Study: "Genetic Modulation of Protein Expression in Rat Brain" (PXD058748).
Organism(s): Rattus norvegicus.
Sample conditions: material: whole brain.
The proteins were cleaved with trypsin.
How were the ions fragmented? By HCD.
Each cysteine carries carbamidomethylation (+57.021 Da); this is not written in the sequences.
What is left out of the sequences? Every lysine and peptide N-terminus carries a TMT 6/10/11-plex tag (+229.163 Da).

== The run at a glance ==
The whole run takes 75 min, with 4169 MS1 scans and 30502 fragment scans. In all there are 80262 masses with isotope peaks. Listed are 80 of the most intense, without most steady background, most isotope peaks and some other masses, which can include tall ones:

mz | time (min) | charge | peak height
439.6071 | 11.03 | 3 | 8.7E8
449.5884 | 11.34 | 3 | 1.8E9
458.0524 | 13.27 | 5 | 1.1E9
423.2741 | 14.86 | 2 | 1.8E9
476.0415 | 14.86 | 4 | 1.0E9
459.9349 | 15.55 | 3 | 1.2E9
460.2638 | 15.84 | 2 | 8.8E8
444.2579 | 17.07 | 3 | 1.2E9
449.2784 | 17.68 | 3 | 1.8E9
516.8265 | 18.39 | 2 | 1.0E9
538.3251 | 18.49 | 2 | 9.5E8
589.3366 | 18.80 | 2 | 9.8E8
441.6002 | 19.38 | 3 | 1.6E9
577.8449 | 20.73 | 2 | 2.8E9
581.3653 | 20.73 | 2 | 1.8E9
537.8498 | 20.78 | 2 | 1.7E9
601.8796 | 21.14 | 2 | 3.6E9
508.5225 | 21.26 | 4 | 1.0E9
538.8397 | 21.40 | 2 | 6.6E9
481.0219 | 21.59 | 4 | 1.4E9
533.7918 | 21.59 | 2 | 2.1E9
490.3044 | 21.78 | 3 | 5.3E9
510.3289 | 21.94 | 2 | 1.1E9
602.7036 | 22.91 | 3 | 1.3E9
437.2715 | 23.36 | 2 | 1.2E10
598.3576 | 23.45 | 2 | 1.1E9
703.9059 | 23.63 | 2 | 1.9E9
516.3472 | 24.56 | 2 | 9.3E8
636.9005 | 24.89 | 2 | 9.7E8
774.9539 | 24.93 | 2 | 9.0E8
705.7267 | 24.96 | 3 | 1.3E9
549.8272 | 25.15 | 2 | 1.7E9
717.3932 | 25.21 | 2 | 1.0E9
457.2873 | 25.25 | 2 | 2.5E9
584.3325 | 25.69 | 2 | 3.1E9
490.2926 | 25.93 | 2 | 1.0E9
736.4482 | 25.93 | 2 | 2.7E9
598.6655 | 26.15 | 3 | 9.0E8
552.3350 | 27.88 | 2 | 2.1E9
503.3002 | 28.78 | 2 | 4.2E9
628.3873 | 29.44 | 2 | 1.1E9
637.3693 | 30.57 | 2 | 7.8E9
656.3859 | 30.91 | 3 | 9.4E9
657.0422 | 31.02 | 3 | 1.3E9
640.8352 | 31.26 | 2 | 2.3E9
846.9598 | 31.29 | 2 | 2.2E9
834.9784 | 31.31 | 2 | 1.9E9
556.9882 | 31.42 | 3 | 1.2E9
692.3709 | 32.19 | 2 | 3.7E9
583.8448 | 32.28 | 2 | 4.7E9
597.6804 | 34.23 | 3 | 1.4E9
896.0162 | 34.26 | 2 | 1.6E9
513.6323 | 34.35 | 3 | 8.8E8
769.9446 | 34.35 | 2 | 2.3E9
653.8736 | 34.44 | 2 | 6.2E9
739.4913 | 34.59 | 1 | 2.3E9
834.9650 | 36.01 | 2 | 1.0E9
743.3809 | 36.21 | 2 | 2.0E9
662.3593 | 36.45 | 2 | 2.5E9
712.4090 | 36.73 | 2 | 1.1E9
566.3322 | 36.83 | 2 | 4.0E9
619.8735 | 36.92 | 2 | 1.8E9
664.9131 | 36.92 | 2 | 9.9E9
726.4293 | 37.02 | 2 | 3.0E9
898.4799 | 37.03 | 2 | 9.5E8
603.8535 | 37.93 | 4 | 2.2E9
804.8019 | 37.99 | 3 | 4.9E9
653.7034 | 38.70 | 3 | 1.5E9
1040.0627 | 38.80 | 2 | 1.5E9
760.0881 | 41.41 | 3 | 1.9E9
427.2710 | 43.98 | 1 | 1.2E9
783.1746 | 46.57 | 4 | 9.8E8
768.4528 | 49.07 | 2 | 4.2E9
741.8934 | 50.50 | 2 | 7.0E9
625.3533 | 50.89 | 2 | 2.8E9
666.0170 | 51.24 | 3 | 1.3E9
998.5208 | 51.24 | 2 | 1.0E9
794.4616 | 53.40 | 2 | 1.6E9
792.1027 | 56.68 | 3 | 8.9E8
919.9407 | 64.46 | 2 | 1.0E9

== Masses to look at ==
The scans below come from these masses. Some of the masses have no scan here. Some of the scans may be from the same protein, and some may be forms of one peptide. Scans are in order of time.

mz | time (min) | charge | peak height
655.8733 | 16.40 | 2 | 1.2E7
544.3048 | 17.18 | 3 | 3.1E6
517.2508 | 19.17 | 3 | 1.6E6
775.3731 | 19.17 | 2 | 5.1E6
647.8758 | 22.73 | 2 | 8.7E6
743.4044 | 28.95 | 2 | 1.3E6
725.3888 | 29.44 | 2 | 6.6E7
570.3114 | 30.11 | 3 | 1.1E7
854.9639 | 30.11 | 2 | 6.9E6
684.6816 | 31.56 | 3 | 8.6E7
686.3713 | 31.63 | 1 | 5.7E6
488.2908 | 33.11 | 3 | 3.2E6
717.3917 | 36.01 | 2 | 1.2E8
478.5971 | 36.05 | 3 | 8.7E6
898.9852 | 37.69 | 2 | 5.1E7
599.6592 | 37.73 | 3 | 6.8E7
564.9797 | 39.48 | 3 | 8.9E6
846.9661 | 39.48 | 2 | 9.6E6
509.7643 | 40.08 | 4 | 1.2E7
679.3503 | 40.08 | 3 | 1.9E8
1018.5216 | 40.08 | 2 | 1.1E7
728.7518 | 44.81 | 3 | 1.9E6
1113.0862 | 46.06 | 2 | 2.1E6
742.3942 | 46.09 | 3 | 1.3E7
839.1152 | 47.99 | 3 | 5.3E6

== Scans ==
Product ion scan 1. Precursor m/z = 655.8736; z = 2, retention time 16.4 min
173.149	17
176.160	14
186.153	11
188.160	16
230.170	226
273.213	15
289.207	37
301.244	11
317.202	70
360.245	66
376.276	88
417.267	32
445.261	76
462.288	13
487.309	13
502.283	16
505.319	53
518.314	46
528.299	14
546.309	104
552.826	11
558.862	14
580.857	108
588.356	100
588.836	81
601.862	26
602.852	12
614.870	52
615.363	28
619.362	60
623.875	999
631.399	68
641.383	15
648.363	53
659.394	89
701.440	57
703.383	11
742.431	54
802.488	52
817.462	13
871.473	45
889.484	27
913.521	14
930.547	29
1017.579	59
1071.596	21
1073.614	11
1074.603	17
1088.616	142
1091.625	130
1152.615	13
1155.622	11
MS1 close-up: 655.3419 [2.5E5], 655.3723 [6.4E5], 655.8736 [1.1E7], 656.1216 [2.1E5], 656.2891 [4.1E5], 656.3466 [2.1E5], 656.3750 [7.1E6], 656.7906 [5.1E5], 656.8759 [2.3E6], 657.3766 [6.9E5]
Ion assignments:
- tag ion, 230.170
- a1, 289.207
- b1, 317.202
- y1, 376.276
- a2, 417.267
- b2, 445.261
- y2-H2O, 487.309
- y2, 505.319
- a3, 518.314
- b3-H2O, 528.299
- b3, 546.309
- y3-CH4SO, 588.356
- p-CH4SO++, 623.875
- a4, 631.399
- b4-H2O, 641.383
- b4, 659.394
- y4-CH4SO, 701.440
- b5-CH4SO, 742.431
- y5-CH4SO, 802.488
- b6-CH4SO, 871.473
- y6-CH4SO, 930.547
Candidate: SQTLM[Oxidation]EK [very high]

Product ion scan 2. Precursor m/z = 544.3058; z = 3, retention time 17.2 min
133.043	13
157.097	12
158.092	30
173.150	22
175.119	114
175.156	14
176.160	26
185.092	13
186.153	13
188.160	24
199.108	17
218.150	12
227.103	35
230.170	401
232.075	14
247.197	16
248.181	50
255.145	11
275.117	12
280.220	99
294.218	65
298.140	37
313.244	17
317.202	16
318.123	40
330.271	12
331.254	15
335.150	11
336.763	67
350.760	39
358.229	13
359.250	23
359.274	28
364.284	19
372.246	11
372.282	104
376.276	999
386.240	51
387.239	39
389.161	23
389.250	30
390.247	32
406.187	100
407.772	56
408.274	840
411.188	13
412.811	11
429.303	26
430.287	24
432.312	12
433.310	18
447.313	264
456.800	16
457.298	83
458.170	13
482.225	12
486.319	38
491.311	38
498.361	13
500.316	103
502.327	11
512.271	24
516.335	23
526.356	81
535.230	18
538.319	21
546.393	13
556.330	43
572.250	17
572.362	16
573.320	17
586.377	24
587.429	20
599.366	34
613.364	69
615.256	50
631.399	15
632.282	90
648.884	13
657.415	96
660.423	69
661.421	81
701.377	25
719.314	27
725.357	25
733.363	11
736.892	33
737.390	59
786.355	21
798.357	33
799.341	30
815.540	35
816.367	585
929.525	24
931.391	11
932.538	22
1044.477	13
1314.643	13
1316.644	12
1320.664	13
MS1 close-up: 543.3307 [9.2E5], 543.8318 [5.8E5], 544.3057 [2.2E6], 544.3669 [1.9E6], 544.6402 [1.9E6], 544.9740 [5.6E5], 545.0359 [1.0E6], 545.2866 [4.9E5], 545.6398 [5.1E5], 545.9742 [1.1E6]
Ion assignments:
- immonium C(cam), 133.043
- y1-NH3, 158.092
- y1, 175.119
- tag ion, 230.170
- b1++, 294.218
- internal PEA, 298.140
- y2-NH3, 318.123
- y2, 335.150
- b2++, 350.760
- y3-NH3, 389.161
- y3, 406.187
- b3++, 408.274
- internal PSPE, 411.188
- b4++, 456.800
- internal PEAC, 458.170
- internal PSPEA, 482.225
- b5-H2O++, 491.311
- b5++, 500.316
- y4, 535.230
- b1, 587.429
- b7++, 613.364
- y5-NH3, 615.256
- y5, 632.282
- b8++, 648.884
- y6, 719.314
- y7-H2O, 798.357
- y7-NH3, 799.341
- b3, 815.540
- y7, 816.367
- y8, 931.391
- y9, 1044.477
Candidate: KLDPSPEACR [very high]

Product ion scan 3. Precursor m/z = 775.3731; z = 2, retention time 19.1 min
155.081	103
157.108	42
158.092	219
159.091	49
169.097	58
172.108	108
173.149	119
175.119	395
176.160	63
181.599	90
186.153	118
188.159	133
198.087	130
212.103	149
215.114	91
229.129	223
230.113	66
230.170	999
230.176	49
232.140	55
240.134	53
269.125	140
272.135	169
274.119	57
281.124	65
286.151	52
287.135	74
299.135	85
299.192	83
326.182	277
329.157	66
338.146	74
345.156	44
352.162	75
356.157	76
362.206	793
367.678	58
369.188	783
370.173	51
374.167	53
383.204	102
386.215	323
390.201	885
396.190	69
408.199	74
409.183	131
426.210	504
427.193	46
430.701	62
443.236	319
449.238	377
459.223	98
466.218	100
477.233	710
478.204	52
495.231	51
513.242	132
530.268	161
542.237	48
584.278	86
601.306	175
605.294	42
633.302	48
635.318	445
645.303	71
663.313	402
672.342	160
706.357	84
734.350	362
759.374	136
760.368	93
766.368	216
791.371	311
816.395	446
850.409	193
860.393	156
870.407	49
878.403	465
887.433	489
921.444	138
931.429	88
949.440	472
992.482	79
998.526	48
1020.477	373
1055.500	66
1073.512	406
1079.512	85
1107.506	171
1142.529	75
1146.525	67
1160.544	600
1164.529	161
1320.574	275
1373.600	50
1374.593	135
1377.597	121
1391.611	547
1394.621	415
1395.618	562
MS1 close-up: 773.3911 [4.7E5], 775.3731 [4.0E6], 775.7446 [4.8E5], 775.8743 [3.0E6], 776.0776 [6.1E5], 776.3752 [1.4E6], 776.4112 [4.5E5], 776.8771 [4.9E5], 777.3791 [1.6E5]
Ion assignments:
- internal GP, 155.081
- y1-H2O, 157.108
- y1-NH3, 158.092
- immonium W, 159.091
- y1, 175.119
- internal GPG, 212.103
- y2-NH3, 215.114
- internal SAA, 230.113
- tag ion, 230.170
- y2, 232.140
- internal GPGG, 269.125
- y3-NH3, 272.135
- internal SW, 274.119
- internal AGSA, 287.135
- internal SGPG, 299.135
- internal SWA, 345.156
- a1, 362.206
- y4-NH3, 369.188
- y4, 386.215
- b1, 390.201
- y5-NH3, 426.210
- y5, 443.236
- a2, 449.238
- b2-H2O, 459.223
- b2, 477.233
- y6-NH3, 513.242
- y6, 530.268
- y7-NH3, 584.278
- y7, 601.306
- a3, 635.318
- b3-H2O, 645.303
- b3, 663.313
- y8, 672.342
- a4, 706.357
- b4, 734.350
- y9, 759.374
- p-H2O++, 766.368
- b5, 791.371
- y10, 816.395
- a6, 850.409
- b6-H2O, 860.393
- y11-NH3, 870.407
- b6, 878.403
- y11, 887.433
- a7, 921.444
- b7-H2O, 931.429
- b7, 949.440
- a8, 992.482
- b8, 1020.477
- y12-H2O, 1055.500
- y12, 1073.512
- a9, 1079.512
- b9, 1107.506
- y13-H2O, 1142.529
- b10-H2O, 1146.525
- y13, 1160.544
- b10, 1164.529
Candidate: CSWAGSAASGPGGR [very high]

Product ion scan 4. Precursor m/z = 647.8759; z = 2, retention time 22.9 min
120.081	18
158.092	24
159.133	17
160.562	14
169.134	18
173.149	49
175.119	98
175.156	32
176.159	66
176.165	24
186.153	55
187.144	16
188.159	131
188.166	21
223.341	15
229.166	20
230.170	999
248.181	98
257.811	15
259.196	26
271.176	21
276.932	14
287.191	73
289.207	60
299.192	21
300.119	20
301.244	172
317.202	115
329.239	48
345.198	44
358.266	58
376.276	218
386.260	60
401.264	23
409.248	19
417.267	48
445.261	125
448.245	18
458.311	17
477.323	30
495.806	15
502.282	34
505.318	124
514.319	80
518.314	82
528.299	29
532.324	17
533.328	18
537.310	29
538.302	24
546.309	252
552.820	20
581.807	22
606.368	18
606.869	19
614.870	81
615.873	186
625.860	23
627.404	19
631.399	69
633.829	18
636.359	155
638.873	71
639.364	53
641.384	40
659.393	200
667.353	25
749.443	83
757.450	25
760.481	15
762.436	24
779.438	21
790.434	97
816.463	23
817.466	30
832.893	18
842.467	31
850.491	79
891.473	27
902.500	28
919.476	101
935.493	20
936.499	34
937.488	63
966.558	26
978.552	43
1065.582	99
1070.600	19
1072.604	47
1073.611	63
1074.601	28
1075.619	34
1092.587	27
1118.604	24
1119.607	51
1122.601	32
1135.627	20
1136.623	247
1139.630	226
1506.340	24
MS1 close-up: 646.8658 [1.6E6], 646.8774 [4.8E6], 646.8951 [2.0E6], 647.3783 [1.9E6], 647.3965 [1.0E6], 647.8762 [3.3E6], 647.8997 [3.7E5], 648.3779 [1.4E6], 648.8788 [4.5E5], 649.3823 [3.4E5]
Relative to scan 1, this peptide measures about 16.00 Da lighter. The peaks in common include scan 1's b1, b2, b3, b4, y1 and y2.
Ion assignments:
- tag ion, 230.170
- a1, 289.207
- b1, 317.202
- y1-H2O, 358.266
- y1, 376.276
- a2, 417.267
- b2, 445.261
- y2, 505.318
- a3, 518.314
- b3-H2O, 528.299
- b3, 546.309
- a4, 631.399
- y3, 636.359
- p-H2O++, 638.873
- p-NH3++, 639.364
- b4-H2O, 641.384
- b4, 659.393
- y4, 749.443
- a5, 762.436
- b5, 790.434
- y5, 850.491
- b6, 919.476
- y6, 978.552
Candidate: SQTLMEK [very high]

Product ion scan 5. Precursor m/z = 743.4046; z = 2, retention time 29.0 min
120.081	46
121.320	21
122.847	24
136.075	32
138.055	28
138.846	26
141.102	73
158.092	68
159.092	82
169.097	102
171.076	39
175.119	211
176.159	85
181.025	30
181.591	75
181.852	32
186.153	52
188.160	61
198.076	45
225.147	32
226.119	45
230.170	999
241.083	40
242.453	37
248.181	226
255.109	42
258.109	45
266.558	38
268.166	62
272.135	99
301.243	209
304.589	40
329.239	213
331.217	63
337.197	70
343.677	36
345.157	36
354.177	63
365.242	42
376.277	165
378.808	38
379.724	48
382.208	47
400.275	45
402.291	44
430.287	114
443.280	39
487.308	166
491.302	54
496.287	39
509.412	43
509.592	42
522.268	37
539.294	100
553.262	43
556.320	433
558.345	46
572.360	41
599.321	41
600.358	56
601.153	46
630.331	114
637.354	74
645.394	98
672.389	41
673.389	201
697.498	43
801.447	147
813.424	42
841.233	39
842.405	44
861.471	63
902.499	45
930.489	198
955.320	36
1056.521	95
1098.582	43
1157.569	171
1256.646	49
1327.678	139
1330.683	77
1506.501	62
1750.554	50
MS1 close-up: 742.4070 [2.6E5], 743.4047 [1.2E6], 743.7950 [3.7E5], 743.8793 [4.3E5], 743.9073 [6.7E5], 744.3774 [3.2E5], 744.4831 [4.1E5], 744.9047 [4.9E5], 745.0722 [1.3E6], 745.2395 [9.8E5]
Ion assignments:
- y1-NH3, 158.092
- immonium W, 159.092
- y1, 175.119
- tag ion, 230.170
- internal PAV, 268.166
- y2-NH3, 272.135
- a1, 301.243
- b1, 329.239
- internal TGW, 345.157
- internal PAVN, 382.208
- a2, 402.291
- b2, 430.287
- b3, 487.308
- y5-NH3, 539.294
- y5, 556.320
- a4, 645.394
- b4, 673.389
- b5, 801.447
- y7, 813.424
- a6, 902.499
- b6, 930.489
- y9, 1056.521
- b8, 1098.582
- y10, 1157.569
Candidate: VTGWQEPAVNR [very high]

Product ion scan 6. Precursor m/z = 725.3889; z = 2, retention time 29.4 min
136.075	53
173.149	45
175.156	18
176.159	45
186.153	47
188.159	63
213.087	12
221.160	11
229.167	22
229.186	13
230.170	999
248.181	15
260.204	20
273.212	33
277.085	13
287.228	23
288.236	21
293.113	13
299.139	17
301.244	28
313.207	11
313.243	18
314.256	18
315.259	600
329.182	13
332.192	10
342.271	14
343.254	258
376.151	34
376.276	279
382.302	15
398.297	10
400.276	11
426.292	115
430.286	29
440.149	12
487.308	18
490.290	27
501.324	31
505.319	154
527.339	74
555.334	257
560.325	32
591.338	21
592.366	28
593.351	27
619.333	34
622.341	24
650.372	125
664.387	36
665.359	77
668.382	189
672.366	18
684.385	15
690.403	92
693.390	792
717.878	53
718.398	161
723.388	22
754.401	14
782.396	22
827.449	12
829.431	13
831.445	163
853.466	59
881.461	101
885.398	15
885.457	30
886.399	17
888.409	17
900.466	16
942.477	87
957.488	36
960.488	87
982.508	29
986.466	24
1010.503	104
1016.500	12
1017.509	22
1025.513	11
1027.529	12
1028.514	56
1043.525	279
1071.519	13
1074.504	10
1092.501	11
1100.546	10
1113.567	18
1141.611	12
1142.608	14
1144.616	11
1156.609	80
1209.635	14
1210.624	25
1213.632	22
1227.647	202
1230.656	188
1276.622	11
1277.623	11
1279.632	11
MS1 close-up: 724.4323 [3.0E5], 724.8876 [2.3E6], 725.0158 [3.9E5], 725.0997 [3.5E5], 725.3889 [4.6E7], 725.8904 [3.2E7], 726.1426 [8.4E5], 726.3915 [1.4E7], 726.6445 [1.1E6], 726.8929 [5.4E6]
Ion assignments:
- immonium Y, 136.075
- tag ion, 230.170
- a1, 315.259
- b1, 343.254
- y1, 376.276
- b2-CH4SO, 426.292
- internal M[Oxidation]EY, 440.149
- y2-H2O, 487.308
- b2, 490.290
- y2, 505.319
- b3-CH4SO, 555.334
- a3, 591.338
- b3, 619.333
- y3-H2O, 650.372
- y3, 668.382
- p-CH4SO++, 693.390
- b4-CH4SO, 718.398
- a4, 754.401
- b4, 782.396
- y4, 831.445
- b5-CH4SO, 881.461
- y5-H2O, 942.477
- y5, 960.488
- b6-CH4SO, 1010.503
- y6-CH4SO, 1043.525
- b6, 1074.504
Candidate: IM[Oxidation]EYYEK [very high]

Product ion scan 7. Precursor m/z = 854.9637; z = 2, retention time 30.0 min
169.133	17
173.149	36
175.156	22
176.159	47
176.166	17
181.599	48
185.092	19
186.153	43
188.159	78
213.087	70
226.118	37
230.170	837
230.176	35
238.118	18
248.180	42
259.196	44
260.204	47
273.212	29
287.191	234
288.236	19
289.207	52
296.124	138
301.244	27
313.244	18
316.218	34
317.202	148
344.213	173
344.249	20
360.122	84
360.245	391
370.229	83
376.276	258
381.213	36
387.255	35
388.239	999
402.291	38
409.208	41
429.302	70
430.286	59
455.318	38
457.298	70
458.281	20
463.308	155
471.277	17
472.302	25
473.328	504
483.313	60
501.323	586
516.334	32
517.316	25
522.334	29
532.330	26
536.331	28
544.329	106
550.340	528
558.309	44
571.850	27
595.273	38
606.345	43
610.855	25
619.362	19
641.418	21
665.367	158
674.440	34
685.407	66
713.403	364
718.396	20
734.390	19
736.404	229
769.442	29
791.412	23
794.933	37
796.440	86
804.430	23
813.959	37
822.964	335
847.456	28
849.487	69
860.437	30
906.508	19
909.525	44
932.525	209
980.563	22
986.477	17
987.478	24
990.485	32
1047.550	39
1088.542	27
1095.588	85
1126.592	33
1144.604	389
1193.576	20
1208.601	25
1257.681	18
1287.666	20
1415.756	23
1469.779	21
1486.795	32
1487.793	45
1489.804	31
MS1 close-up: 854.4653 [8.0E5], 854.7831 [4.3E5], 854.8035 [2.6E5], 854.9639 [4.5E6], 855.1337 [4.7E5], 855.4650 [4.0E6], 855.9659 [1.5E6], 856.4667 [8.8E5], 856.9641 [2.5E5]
Ion assignments:
- internal PD-CO, 185.092
- internal PD, 213.087
- tag ion, 230.170
- a1, 259.196
- b1, 287.191
- internal PDM[Oxidation], 360.122
- a2, 360.245
- b2-H2O, 370.229
- y1, 376.276
- b2, 388.239
- y2, 463.308
- a3, 473.328
- b3-H2O, 483.313
- b3, 501.323
- y3-H2O, 532.330
- y3, 550.340
- y4, 665.367
- a5, 685.407
- b5, 713.403
- y5-H2O, 718.396
- y5, 736.404
- b6-CH4SO, 796.440
- p-CH4SO++, 822.964
- y6, 849.487
- b6, 860.437
- b7-CH4SO, 909.525
- y7-CH4SO, 932.525
- b8-CH4SO, 980.563
- y8-CH4SO, 1047.550
- b9-CH4SO, 1095.588
- y9-CH4SO, 1144.604
- y9, 1208.601
- y10-CH4SO, 1257.681
Candidate: GTIPDM[Oxidation]IADSSK [very high]

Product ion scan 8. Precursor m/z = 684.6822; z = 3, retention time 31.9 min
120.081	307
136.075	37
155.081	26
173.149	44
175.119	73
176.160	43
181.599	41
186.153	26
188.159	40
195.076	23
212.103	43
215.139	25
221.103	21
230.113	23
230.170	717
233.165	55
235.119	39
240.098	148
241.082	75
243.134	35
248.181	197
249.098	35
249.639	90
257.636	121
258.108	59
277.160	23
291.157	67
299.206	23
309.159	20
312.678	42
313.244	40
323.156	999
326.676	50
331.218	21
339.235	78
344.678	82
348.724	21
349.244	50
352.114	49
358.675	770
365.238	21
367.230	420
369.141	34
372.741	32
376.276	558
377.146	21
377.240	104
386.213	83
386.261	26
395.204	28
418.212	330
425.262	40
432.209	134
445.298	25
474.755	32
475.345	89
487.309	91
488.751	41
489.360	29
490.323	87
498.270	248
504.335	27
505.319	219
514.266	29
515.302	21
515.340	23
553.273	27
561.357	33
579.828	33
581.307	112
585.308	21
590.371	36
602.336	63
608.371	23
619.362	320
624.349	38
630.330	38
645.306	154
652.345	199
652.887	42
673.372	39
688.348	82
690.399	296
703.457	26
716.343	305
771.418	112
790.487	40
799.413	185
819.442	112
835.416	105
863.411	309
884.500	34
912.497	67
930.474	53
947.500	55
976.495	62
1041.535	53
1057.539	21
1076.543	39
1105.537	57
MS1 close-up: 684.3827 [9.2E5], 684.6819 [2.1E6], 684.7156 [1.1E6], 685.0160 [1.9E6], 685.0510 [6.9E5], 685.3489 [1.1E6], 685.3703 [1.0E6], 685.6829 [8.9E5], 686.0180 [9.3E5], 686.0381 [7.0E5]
Ion assignments:
- immonium F, 120.081
- internal IE-CO, 215.139
- internal EQ-CO, 230.113
- tag ion, 230.170
- internal EQ-H2O, 240.098
- internal IE, 243.134
- b2++, 249.639
- internal EQ, 258.108
- b3++, 323.156
- a1, 339.235
- b4++, 358.675
- b1, 367.230
- y1, 376.276
- b5++, 432.209
- y2-H2O, 487.309
- b6++, 488.751
- b2, 498.270
- y2, 505.319
- b7++, 553.273
- b3-CH4SO, 581.307
- y3-NH3, 602.336
- y3, 619.362
- b3, 645.306
- b4-CH4SO, 652.345
- y4-NH3, 673.372
- a4, 688.348
- y4, 690.399
- b4, 716.343
- b5-CH4SO, 799.413
- y5, 819.442
- a5, 835.416
- b5, 863.411
- b6-CH4SO, 912.497
- y6-NH3, 930.474
- y6, 947.500
- b6, 976.495
- b7-CH4SO, 1041.535
- y7, 1076.543
- b7, 1105.537
Candidate: HMM[Oxidation]AFIEQEANEK [moderate]; alternatively HM[Oxidation]MAFIEQEANEK [very low]
The fragments leave the site open.

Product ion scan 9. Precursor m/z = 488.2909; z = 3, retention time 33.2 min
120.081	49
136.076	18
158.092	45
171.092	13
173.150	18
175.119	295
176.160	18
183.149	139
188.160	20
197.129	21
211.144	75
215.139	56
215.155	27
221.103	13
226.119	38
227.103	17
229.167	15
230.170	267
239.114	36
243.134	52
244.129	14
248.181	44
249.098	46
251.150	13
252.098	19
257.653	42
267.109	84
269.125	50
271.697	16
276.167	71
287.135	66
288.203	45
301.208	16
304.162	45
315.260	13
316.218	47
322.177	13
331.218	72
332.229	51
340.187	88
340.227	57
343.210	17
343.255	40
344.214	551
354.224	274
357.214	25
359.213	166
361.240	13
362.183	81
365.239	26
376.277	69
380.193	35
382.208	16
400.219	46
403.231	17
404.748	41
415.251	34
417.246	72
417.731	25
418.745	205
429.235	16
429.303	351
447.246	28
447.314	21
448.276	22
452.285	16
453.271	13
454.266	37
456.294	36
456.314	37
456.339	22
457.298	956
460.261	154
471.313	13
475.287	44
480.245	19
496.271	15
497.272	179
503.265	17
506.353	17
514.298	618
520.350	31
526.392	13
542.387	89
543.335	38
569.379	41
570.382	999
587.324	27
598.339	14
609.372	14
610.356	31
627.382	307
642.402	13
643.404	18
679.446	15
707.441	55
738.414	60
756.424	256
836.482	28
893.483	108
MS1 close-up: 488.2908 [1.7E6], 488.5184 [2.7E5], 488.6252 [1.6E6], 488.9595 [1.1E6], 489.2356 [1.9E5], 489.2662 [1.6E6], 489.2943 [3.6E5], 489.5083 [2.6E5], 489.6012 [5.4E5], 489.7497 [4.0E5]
Ion assignments:
- y1-NH3, 158.092
- y1, 175.119
- internal LP-CO, 183.149
- internal LP, 211.144
- internal EL-CO, 215.139
- tag ion, 230.170
- internal HE-CO, 239.114
- internal EL, 243.134
- internal HE-H2O, 249.098
- internal IH, 251.150
- y4++, 257.653
- internal HE, 267.109
- y2-NH3, 287.135
- y2, 304.162
- a1, 316.218
- internal ELP-H2O, 322.177
- internal ELP, 340.187
- b1, 344.214
- b4++, 354.224
- internal IHE-H2O, 362.183
- internal IHE, 380.193
- y3-NH3, 400.219
- y3, 417.246
- b5++, 418.745
- a2, 429.303
- y7++, 447.246
- internal ELPL, 453.271
- b2, 457.298
- b6++, 475.287
- y4-NH3, 497.272
- y4, 514.298
- a3, 542.387
- b3, 570.382
- y5-H2O, 609.372
- y5-NH3, 610.356
- y5, 627.382
- a4, 679.446
- b4, 707.441
- y6-H2O, 738.414
- y6, 756.424
- b5, 836.482
- y7, 893.483
Candidate: NIIHELPLER [very high]

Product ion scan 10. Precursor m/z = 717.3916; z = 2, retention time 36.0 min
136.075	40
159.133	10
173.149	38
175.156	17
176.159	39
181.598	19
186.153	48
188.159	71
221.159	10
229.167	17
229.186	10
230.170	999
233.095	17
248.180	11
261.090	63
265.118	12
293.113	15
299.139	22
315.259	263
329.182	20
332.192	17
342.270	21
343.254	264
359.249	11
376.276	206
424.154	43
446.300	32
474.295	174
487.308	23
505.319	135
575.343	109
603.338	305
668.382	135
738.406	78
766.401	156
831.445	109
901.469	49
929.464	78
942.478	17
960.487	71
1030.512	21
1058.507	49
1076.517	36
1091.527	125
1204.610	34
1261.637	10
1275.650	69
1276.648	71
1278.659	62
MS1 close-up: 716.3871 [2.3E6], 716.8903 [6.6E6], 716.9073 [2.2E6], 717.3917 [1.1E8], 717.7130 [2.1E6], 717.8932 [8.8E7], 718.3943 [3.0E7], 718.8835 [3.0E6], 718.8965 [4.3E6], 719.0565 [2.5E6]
Relative to scan 6, the neutral mass is about 15.99 Da lighter. Recurring here: scan 6's b1, y1, y2, y3, y4 and y5. Shifted by that mass: that scan's b2 to 474.295, b3 to 603.338, b4 to 766.401, b6 to 1058.507.
Ion assignments:
- immonium Y, 136.075
- tag ion, 230.170
- internal ME-CO, 233.095
- internal ME, 261.090
- internal EY-CO, 265.118
- internal EY, 293.113
- a1, 315.259
- b1, 343.254
- y1-NH3, 359.249
- y1, 376.276
- internal MEY, 424.154
- a2, 446.300
- b2, 474.295
- y2-H2O, 487.308
- y2, 505.319
- a3, 575.343
- b3, 603.338
- y3, 668.382
- a4, 738.406
- b4, 766.401
- y4, 831.445
- a5, 901.469
- b5, 929.464
- y5-H2O, 942.478
- y5, 960.487
- a6, 1030.512
- b6, 1058.507
- y6, 1091.527
Candidate: IMEYYEK [very high]

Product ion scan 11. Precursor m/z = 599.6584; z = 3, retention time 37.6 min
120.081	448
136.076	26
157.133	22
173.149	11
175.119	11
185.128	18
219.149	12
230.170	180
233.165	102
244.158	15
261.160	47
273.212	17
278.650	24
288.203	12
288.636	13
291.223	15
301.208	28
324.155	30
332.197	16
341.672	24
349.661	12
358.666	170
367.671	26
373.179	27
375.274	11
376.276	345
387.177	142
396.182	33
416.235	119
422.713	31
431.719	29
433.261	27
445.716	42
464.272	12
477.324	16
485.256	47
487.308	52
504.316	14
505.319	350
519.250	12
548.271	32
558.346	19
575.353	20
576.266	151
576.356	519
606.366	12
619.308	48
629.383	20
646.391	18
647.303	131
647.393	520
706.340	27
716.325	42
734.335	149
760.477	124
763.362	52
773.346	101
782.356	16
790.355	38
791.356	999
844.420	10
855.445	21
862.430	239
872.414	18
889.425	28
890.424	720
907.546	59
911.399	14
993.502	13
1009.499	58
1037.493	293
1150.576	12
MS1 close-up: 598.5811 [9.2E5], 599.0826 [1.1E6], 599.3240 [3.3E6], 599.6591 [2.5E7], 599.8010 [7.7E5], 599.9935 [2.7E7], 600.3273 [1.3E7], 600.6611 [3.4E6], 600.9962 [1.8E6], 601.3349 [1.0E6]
Ion assignments:
- immonium F, 120.081
- internal LA-CO, 157.133
- internal LA, 185.128
- tag ion, 230.170
- internal FL-CO, 233.165
- y2-H2O++, 244.158
- internal FL, 261.160
- a1, 273.212
- b1, 301.208
- internal FLA, 332.197
- y1, 376.276
- b2, 416.235
- y2-H2O, 487.308
- y2, 505.319
- a3, 548.271
- y3-H2O, 558.346
- b3, 576.266
- y3, 576.356
- a4, 619.308
- y4-H2O, 629.383
- b4, 647.303
- y4, 647.393
- a5, 706.340
- b5-H2O, 716.325
- b5, 734.335
- y5, 760.477
- a6, 763.362
- b6-H2O, 773.346
- b6, 791.356
- a7, 862.430
- b7-H2O, 872.414
- b7, 890.424
- y6, 907.546
- a8, 1009.499
- b8, 1037.493
- b9, 1150.576
Candidate: ADCASGVFLAAEK [very high]

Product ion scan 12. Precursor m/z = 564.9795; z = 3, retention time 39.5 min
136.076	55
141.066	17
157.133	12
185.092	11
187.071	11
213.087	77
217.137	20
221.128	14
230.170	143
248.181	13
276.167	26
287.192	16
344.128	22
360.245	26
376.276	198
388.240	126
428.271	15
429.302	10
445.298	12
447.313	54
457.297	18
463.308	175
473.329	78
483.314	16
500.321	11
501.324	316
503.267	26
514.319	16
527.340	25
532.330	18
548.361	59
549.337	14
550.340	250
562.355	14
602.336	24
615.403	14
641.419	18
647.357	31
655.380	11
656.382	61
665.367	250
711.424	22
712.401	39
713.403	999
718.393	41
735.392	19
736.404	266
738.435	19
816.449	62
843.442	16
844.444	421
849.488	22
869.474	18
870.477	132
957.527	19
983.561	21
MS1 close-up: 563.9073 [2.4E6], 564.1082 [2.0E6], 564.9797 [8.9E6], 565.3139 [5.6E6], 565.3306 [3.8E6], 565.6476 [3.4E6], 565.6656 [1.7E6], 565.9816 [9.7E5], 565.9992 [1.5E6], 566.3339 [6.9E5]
Compared with scan 7, this peptide measures about 16.00 Da lighter. The peaks in common include that scan's b3, b5, y1, y2, y3, y4, y5 and y6. Shifted by that mass: that scan's b6 to 844.444.
Ion assignments:
- internal PD-CO, 185.092
- internal AD, 187.071
- internal PD, 213.087
- tag ion, 230.170
- b1, 287.192
- internal PDM, 344.128
- a2, 360.245
- y1, 376.276
- b2, 388.240
- y2-H2O, 445.298
- y2, 463.308
- a3, 473.329
- b3-H2O, 483.314
- b3, 501.324
- y3-H2O, 532.330
- y3, 550.340
- y4-H2O, 647.357
- y4, 665.367
- b5, 713.403
- y5-H2O, 718.393
- y5, 736.404
- a6, 816.449
- b6, 844.444
- y6, 849.488
- b7, 957.527
Candidate: GTIPDMIADSSK [very high]

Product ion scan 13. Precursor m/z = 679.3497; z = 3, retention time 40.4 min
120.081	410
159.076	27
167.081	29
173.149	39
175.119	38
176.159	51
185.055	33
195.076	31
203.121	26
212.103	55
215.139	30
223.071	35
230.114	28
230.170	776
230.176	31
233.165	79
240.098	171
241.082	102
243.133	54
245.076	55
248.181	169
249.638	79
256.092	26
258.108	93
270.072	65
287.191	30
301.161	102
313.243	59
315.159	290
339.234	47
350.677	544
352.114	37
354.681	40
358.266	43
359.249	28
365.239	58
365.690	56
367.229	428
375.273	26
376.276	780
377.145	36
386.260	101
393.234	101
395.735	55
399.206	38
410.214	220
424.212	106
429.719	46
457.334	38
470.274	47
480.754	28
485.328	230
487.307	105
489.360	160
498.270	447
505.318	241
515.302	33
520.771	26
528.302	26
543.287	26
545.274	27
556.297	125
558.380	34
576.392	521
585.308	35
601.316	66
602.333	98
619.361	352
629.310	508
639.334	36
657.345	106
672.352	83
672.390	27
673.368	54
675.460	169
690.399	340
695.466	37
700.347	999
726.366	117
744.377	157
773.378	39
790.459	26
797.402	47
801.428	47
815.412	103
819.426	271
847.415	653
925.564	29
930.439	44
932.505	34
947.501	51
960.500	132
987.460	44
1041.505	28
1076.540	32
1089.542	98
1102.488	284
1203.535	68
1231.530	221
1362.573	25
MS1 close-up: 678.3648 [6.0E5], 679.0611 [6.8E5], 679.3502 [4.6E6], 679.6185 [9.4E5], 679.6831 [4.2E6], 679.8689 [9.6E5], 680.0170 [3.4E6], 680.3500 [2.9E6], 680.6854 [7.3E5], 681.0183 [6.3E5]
Ion assignments:
- immonium F, 120.081
- internal IE-CO, 215.139
- internal EQ-CO, 230.114
- tag ion, 230.170
- internal EQ-H2O, 240.098
- internal IE, 243.133
- b2++, 249.638
- internal EQ, 258.108
- b3++, 315.159
- a1, 339.234
- b4++, 350.677
- y1-H2O, 358.266
- y1-NH3, 359.249
- b1, 367.229
- y1, 376.276
- b5++, 424.212
- a2, 470.274
- b6++, 480.754
- y2-H2O, 487.307
- b2, 498.270
- y2, 505.318
- b7++, 545.274
- a3, 601.316
- y3-NH3, 602.333
- y3, 619.361
- b3, 629.310
- a4, 672.352
- y4-H2O, 672.390
- y4-NH3, 673.368
- y4, 690.399
- b4, 700.347
- y5-H2O, 801.428
- a5, 819.426
- b5, 847.415
- a6, 932.505
- y6, 947.501
- b6, 960.500
- y7, 1076.540
- b7, 1089.542
Candidate: HMMAFIEQEANEK [very high]

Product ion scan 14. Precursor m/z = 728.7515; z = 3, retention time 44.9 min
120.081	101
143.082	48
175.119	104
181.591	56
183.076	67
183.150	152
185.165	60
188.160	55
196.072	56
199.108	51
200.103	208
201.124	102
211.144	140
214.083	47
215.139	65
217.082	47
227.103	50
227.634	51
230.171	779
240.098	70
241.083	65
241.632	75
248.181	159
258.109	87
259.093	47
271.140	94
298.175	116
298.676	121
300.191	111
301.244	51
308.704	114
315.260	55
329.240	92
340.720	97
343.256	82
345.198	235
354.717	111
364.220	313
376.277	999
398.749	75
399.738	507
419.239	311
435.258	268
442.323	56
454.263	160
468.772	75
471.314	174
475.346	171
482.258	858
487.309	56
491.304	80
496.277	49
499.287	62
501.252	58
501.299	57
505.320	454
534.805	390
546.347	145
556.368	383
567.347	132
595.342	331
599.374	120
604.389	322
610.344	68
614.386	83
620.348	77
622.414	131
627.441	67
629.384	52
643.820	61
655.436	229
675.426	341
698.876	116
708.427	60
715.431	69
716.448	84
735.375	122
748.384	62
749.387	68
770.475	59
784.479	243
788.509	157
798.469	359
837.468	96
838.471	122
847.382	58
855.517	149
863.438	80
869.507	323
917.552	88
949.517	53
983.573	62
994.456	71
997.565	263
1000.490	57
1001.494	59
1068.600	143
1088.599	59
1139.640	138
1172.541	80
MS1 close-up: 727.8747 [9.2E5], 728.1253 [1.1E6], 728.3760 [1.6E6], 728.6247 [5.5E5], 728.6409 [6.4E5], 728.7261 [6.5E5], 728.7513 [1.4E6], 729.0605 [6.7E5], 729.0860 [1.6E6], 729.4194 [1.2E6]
Ion assignments:
- tag ion, 230.171
- internal QAA, 271.140
- a1, 315.260
- b1, 343.256
- y1, 376.277
- b2, 471.314
- y2-H2O, 487.309
- y2, 505.320
- b3, 599.374
- y3, 604.389
- y4, 675.426
- a5, 770.475
- y5, 788.509
- b5, 798.469
- b6, 869.507
- y6, 917.552
- b7, 997.565
- b8, 1068.600
- b9, 1139.640
Candidate: LQQQAAQAAQELAVEK [very high]

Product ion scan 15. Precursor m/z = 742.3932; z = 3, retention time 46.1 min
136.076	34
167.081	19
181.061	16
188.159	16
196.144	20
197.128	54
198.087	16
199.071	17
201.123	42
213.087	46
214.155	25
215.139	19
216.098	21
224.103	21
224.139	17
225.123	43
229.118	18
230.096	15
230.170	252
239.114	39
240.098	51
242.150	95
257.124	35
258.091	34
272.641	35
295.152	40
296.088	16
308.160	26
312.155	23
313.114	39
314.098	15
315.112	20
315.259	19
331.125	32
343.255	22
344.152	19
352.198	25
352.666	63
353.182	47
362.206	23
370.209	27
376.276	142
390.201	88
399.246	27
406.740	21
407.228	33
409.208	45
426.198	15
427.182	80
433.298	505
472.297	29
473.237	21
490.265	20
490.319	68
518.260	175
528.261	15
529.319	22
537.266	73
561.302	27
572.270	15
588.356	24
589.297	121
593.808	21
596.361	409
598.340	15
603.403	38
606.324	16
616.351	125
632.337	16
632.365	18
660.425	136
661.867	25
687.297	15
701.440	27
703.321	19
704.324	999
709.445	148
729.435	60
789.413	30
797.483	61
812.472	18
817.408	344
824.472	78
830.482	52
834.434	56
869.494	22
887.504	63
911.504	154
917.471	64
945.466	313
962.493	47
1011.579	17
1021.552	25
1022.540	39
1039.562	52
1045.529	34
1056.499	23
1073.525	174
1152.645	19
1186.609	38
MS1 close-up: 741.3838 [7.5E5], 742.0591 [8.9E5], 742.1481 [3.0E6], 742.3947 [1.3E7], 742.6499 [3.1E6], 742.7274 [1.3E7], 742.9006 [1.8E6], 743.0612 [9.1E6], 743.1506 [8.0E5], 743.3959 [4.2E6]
Ion assignments:
- immonium Y, 136.076
- internal QS-H2O, 198.087
- internal DL-CO, 201.123
- internal LQ-CO, 214.155
- internal QS, 216.098
- internal DL, 229.118
- tag ion, 230.170
- internal LQ, 242.150
- internal QQ, 257.124
- internal QSD-H2O, 313.114
- internal QSD, 331.125
- a1, 362.206
- internal LQQ, 370.209
- y1, 376.276
- b1, 390.201
- y2, 433.298
- a2, 490.265
- b2, 518.260
- a3, 561.302
- b3-NH3, 572.270
- b3, 589.297
- y3, 596.361
- y9-NH3++, 632.337
- b4-NH3, 687.297
- b4, 704.324
- y4, 709.445
- a5, 789.413
- b5, 817.408
- y5, 824.472
- y6, 911.504
- a6, 917.471
- b6, 945.466
- y7-H2O, 1021.552
- y7-NH3, 1022.540
- y7, 1039.562
- a7, 1045.529
- b7-NH3, 1056.499
- b7, 1073.525
- y8, 1152.645
- b8, 1186.609
Candidate: CQADLQQLQSDLYGK [very high]

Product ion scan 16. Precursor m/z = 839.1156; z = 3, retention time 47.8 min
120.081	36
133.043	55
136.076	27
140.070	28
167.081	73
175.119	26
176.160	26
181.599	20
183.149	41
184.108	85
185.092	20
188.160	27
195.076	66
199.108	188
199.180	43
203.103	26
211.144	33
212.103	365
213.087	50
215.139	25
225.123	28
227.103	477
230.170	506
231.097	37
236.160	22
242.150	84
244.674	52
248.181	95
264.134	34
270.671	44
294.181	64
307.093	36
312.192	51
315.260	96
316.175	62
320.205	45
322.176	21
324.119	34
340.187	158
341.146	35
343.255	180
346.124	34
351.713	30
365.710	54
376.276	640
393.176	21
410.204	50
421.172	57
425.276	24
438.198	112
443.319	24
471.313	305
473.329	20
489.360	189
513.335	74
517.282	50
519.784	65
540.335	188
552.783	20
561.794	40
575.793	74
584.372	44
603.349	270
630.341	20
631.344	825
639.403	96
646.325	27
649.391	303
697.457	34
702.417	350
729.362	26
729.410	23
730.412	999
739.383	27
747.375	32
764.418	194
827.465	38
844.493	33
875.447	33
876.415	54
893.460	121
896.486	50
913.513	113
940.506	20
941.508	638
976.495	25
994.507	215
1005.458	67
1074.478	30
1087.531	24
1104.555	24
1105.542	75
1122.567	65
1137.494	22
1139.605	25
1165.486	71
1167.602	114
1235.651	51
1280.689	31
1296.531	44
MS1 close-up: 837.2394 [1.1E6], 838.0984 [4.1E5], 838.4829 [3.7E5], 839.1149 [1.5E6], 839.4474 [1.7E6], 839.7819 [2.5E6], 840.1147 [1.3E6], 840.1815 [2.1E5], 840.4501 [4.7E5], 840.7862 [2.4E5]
Ion assignments:
- immonium C(cam), 133.043
- internal PN-CO, 184.108
- internal PE-CO, 199.108
- internal TE-CO, 203.103
- internal PN, 212.103
- internal TE-H2O, 213.087
- internal PE, 227.103
- tag ion, 230.170
- internal TE, 231.097
- internal LQ, 242.150
- a1, 315.260
- internal PEL-H2O, 322.176
- internal PEL, 340.187
- internal NPE, 341.146
- b1, 343.255
- internal TED, 346.124
- y1, 376.276
- internal PNPE, 438.198
- a2, 443.319
- b2, 471.313
- y2, 489.360
- y7-H2O++, 552.783
- a3, 603.349
- b3, 631.344
- y3, 649.391
- a4, 702.417
- b4, 730.412
- y4, 764.418
- b5, 827.465
- y5-H2O, 875.447
- y5, 893.460
- a6, 913.513
- b6, 941.508
- y6-H2O, 976.495
- y6, 994.507
- y7-H2O, 1104.555
- y7-NH3, 1105.542
- y7, 1122.567
- a8, 1139.605
- b8, 1167.602
- y8, 1235.651
- b9, 1280.689
Candidate: LQCVPNPELLQTEDCLK [very high]

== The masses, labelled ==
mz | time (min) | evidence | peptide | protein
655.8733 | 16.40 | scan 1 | SQTLM[Oxidation]EK | Eea1
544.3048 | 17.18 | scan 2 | KLDPSPEACR | Ssh2
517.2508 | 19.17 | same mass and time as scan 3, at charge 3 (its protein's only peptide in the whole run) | CSWAGSAASGPGGR | Map7d2 (rests on one peptide)
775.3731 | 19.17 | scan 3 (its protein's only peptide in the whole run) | CSWAGSAASGPGGR | Map7d2 (rests on one peptide)
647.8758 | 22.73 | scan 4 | SQTLMEK | Eea1
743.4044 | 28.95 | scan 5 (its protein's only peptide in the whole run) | VTGWQEPAVNR | Acbd4 (rests on one peptide)
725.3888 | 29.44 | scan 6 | IM[Oxidation]EYYEK | Atp6v1e1
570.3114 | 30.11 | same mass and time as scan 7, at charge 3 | GTIPDM[Oxidation]IADSSK | Nae1
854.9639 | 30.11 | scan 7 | GTIPDM[Oxidation]IADSSK | Nae1
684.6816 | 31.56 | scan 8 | HMM[Oxidation]AFIEQEANEK (site uncertain) | Atp6v1e1
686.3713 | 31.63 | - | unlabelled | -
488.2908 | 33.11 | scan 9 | NIIHELPLER | Ssh2
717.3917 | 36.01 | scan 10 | IMEYYEK | Atp6v1e1
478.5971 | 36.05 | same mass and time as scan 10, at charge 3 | IMEYYEK | Atp6v1e1
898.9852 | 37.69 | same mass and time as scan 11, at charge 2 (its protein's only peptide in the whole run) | ADCASGVFLAAEK | Ap1g1 (rests on one peptide)
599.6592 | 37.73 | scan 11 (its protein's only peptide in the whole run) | ADCASGVFLAAEK | Ap1g1 (rests on one peptide)
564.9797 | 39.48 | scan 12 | GTIPDMIADSSK | Nae1
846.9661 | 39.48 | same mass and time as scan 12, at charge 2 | GTIPDMIADSSK | Nae1
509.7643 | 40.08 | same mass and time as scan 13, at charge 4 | HMMAFIEQEANEK | Atp6v1e1
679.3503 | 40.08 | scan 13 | HMMAFIEQEANEK | Atp6v1e1
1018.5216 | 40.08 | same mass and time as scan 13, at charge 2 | HMMAFIEQEANEK | Atp6v1e1
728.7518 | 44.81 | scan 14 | LQQQAAQAAQELAVEK | Eea1
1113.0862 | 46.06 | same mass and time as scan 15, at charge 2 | CQADLQQLQSDLYGK | Eea1
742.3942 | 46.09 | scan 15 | CQADLQQLQSDLYGK | Eea1
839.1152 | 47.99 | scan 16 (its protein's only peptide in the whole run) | LQCVPNPELLQTEDCLK | Vac14 (rests on one peptide)

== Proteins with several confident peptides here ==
- Scans 1, 4, 14 and 15: 3 peptides of Early endosome antigen 1 (Eea1, A0A8I6AIN6). These scans cover residues 451-457, 1143-1158 and 1171-1185 of its 1558 residues.
- Scans 2 and 9: 2 peptides of protein-serine/threonine phosphatase (Ssh2, A0ABK0L091). These scans cover residues 810-819 and 1229-1238 of its 1450 residues.
- Scans 6, 8, 10 and 13: 2 peptides of V-type proton ATPase subunit E 1 (Atp6v1e1, Q6PCU2). These scans cover residues 14-26 and 53-59 of its 226 residues.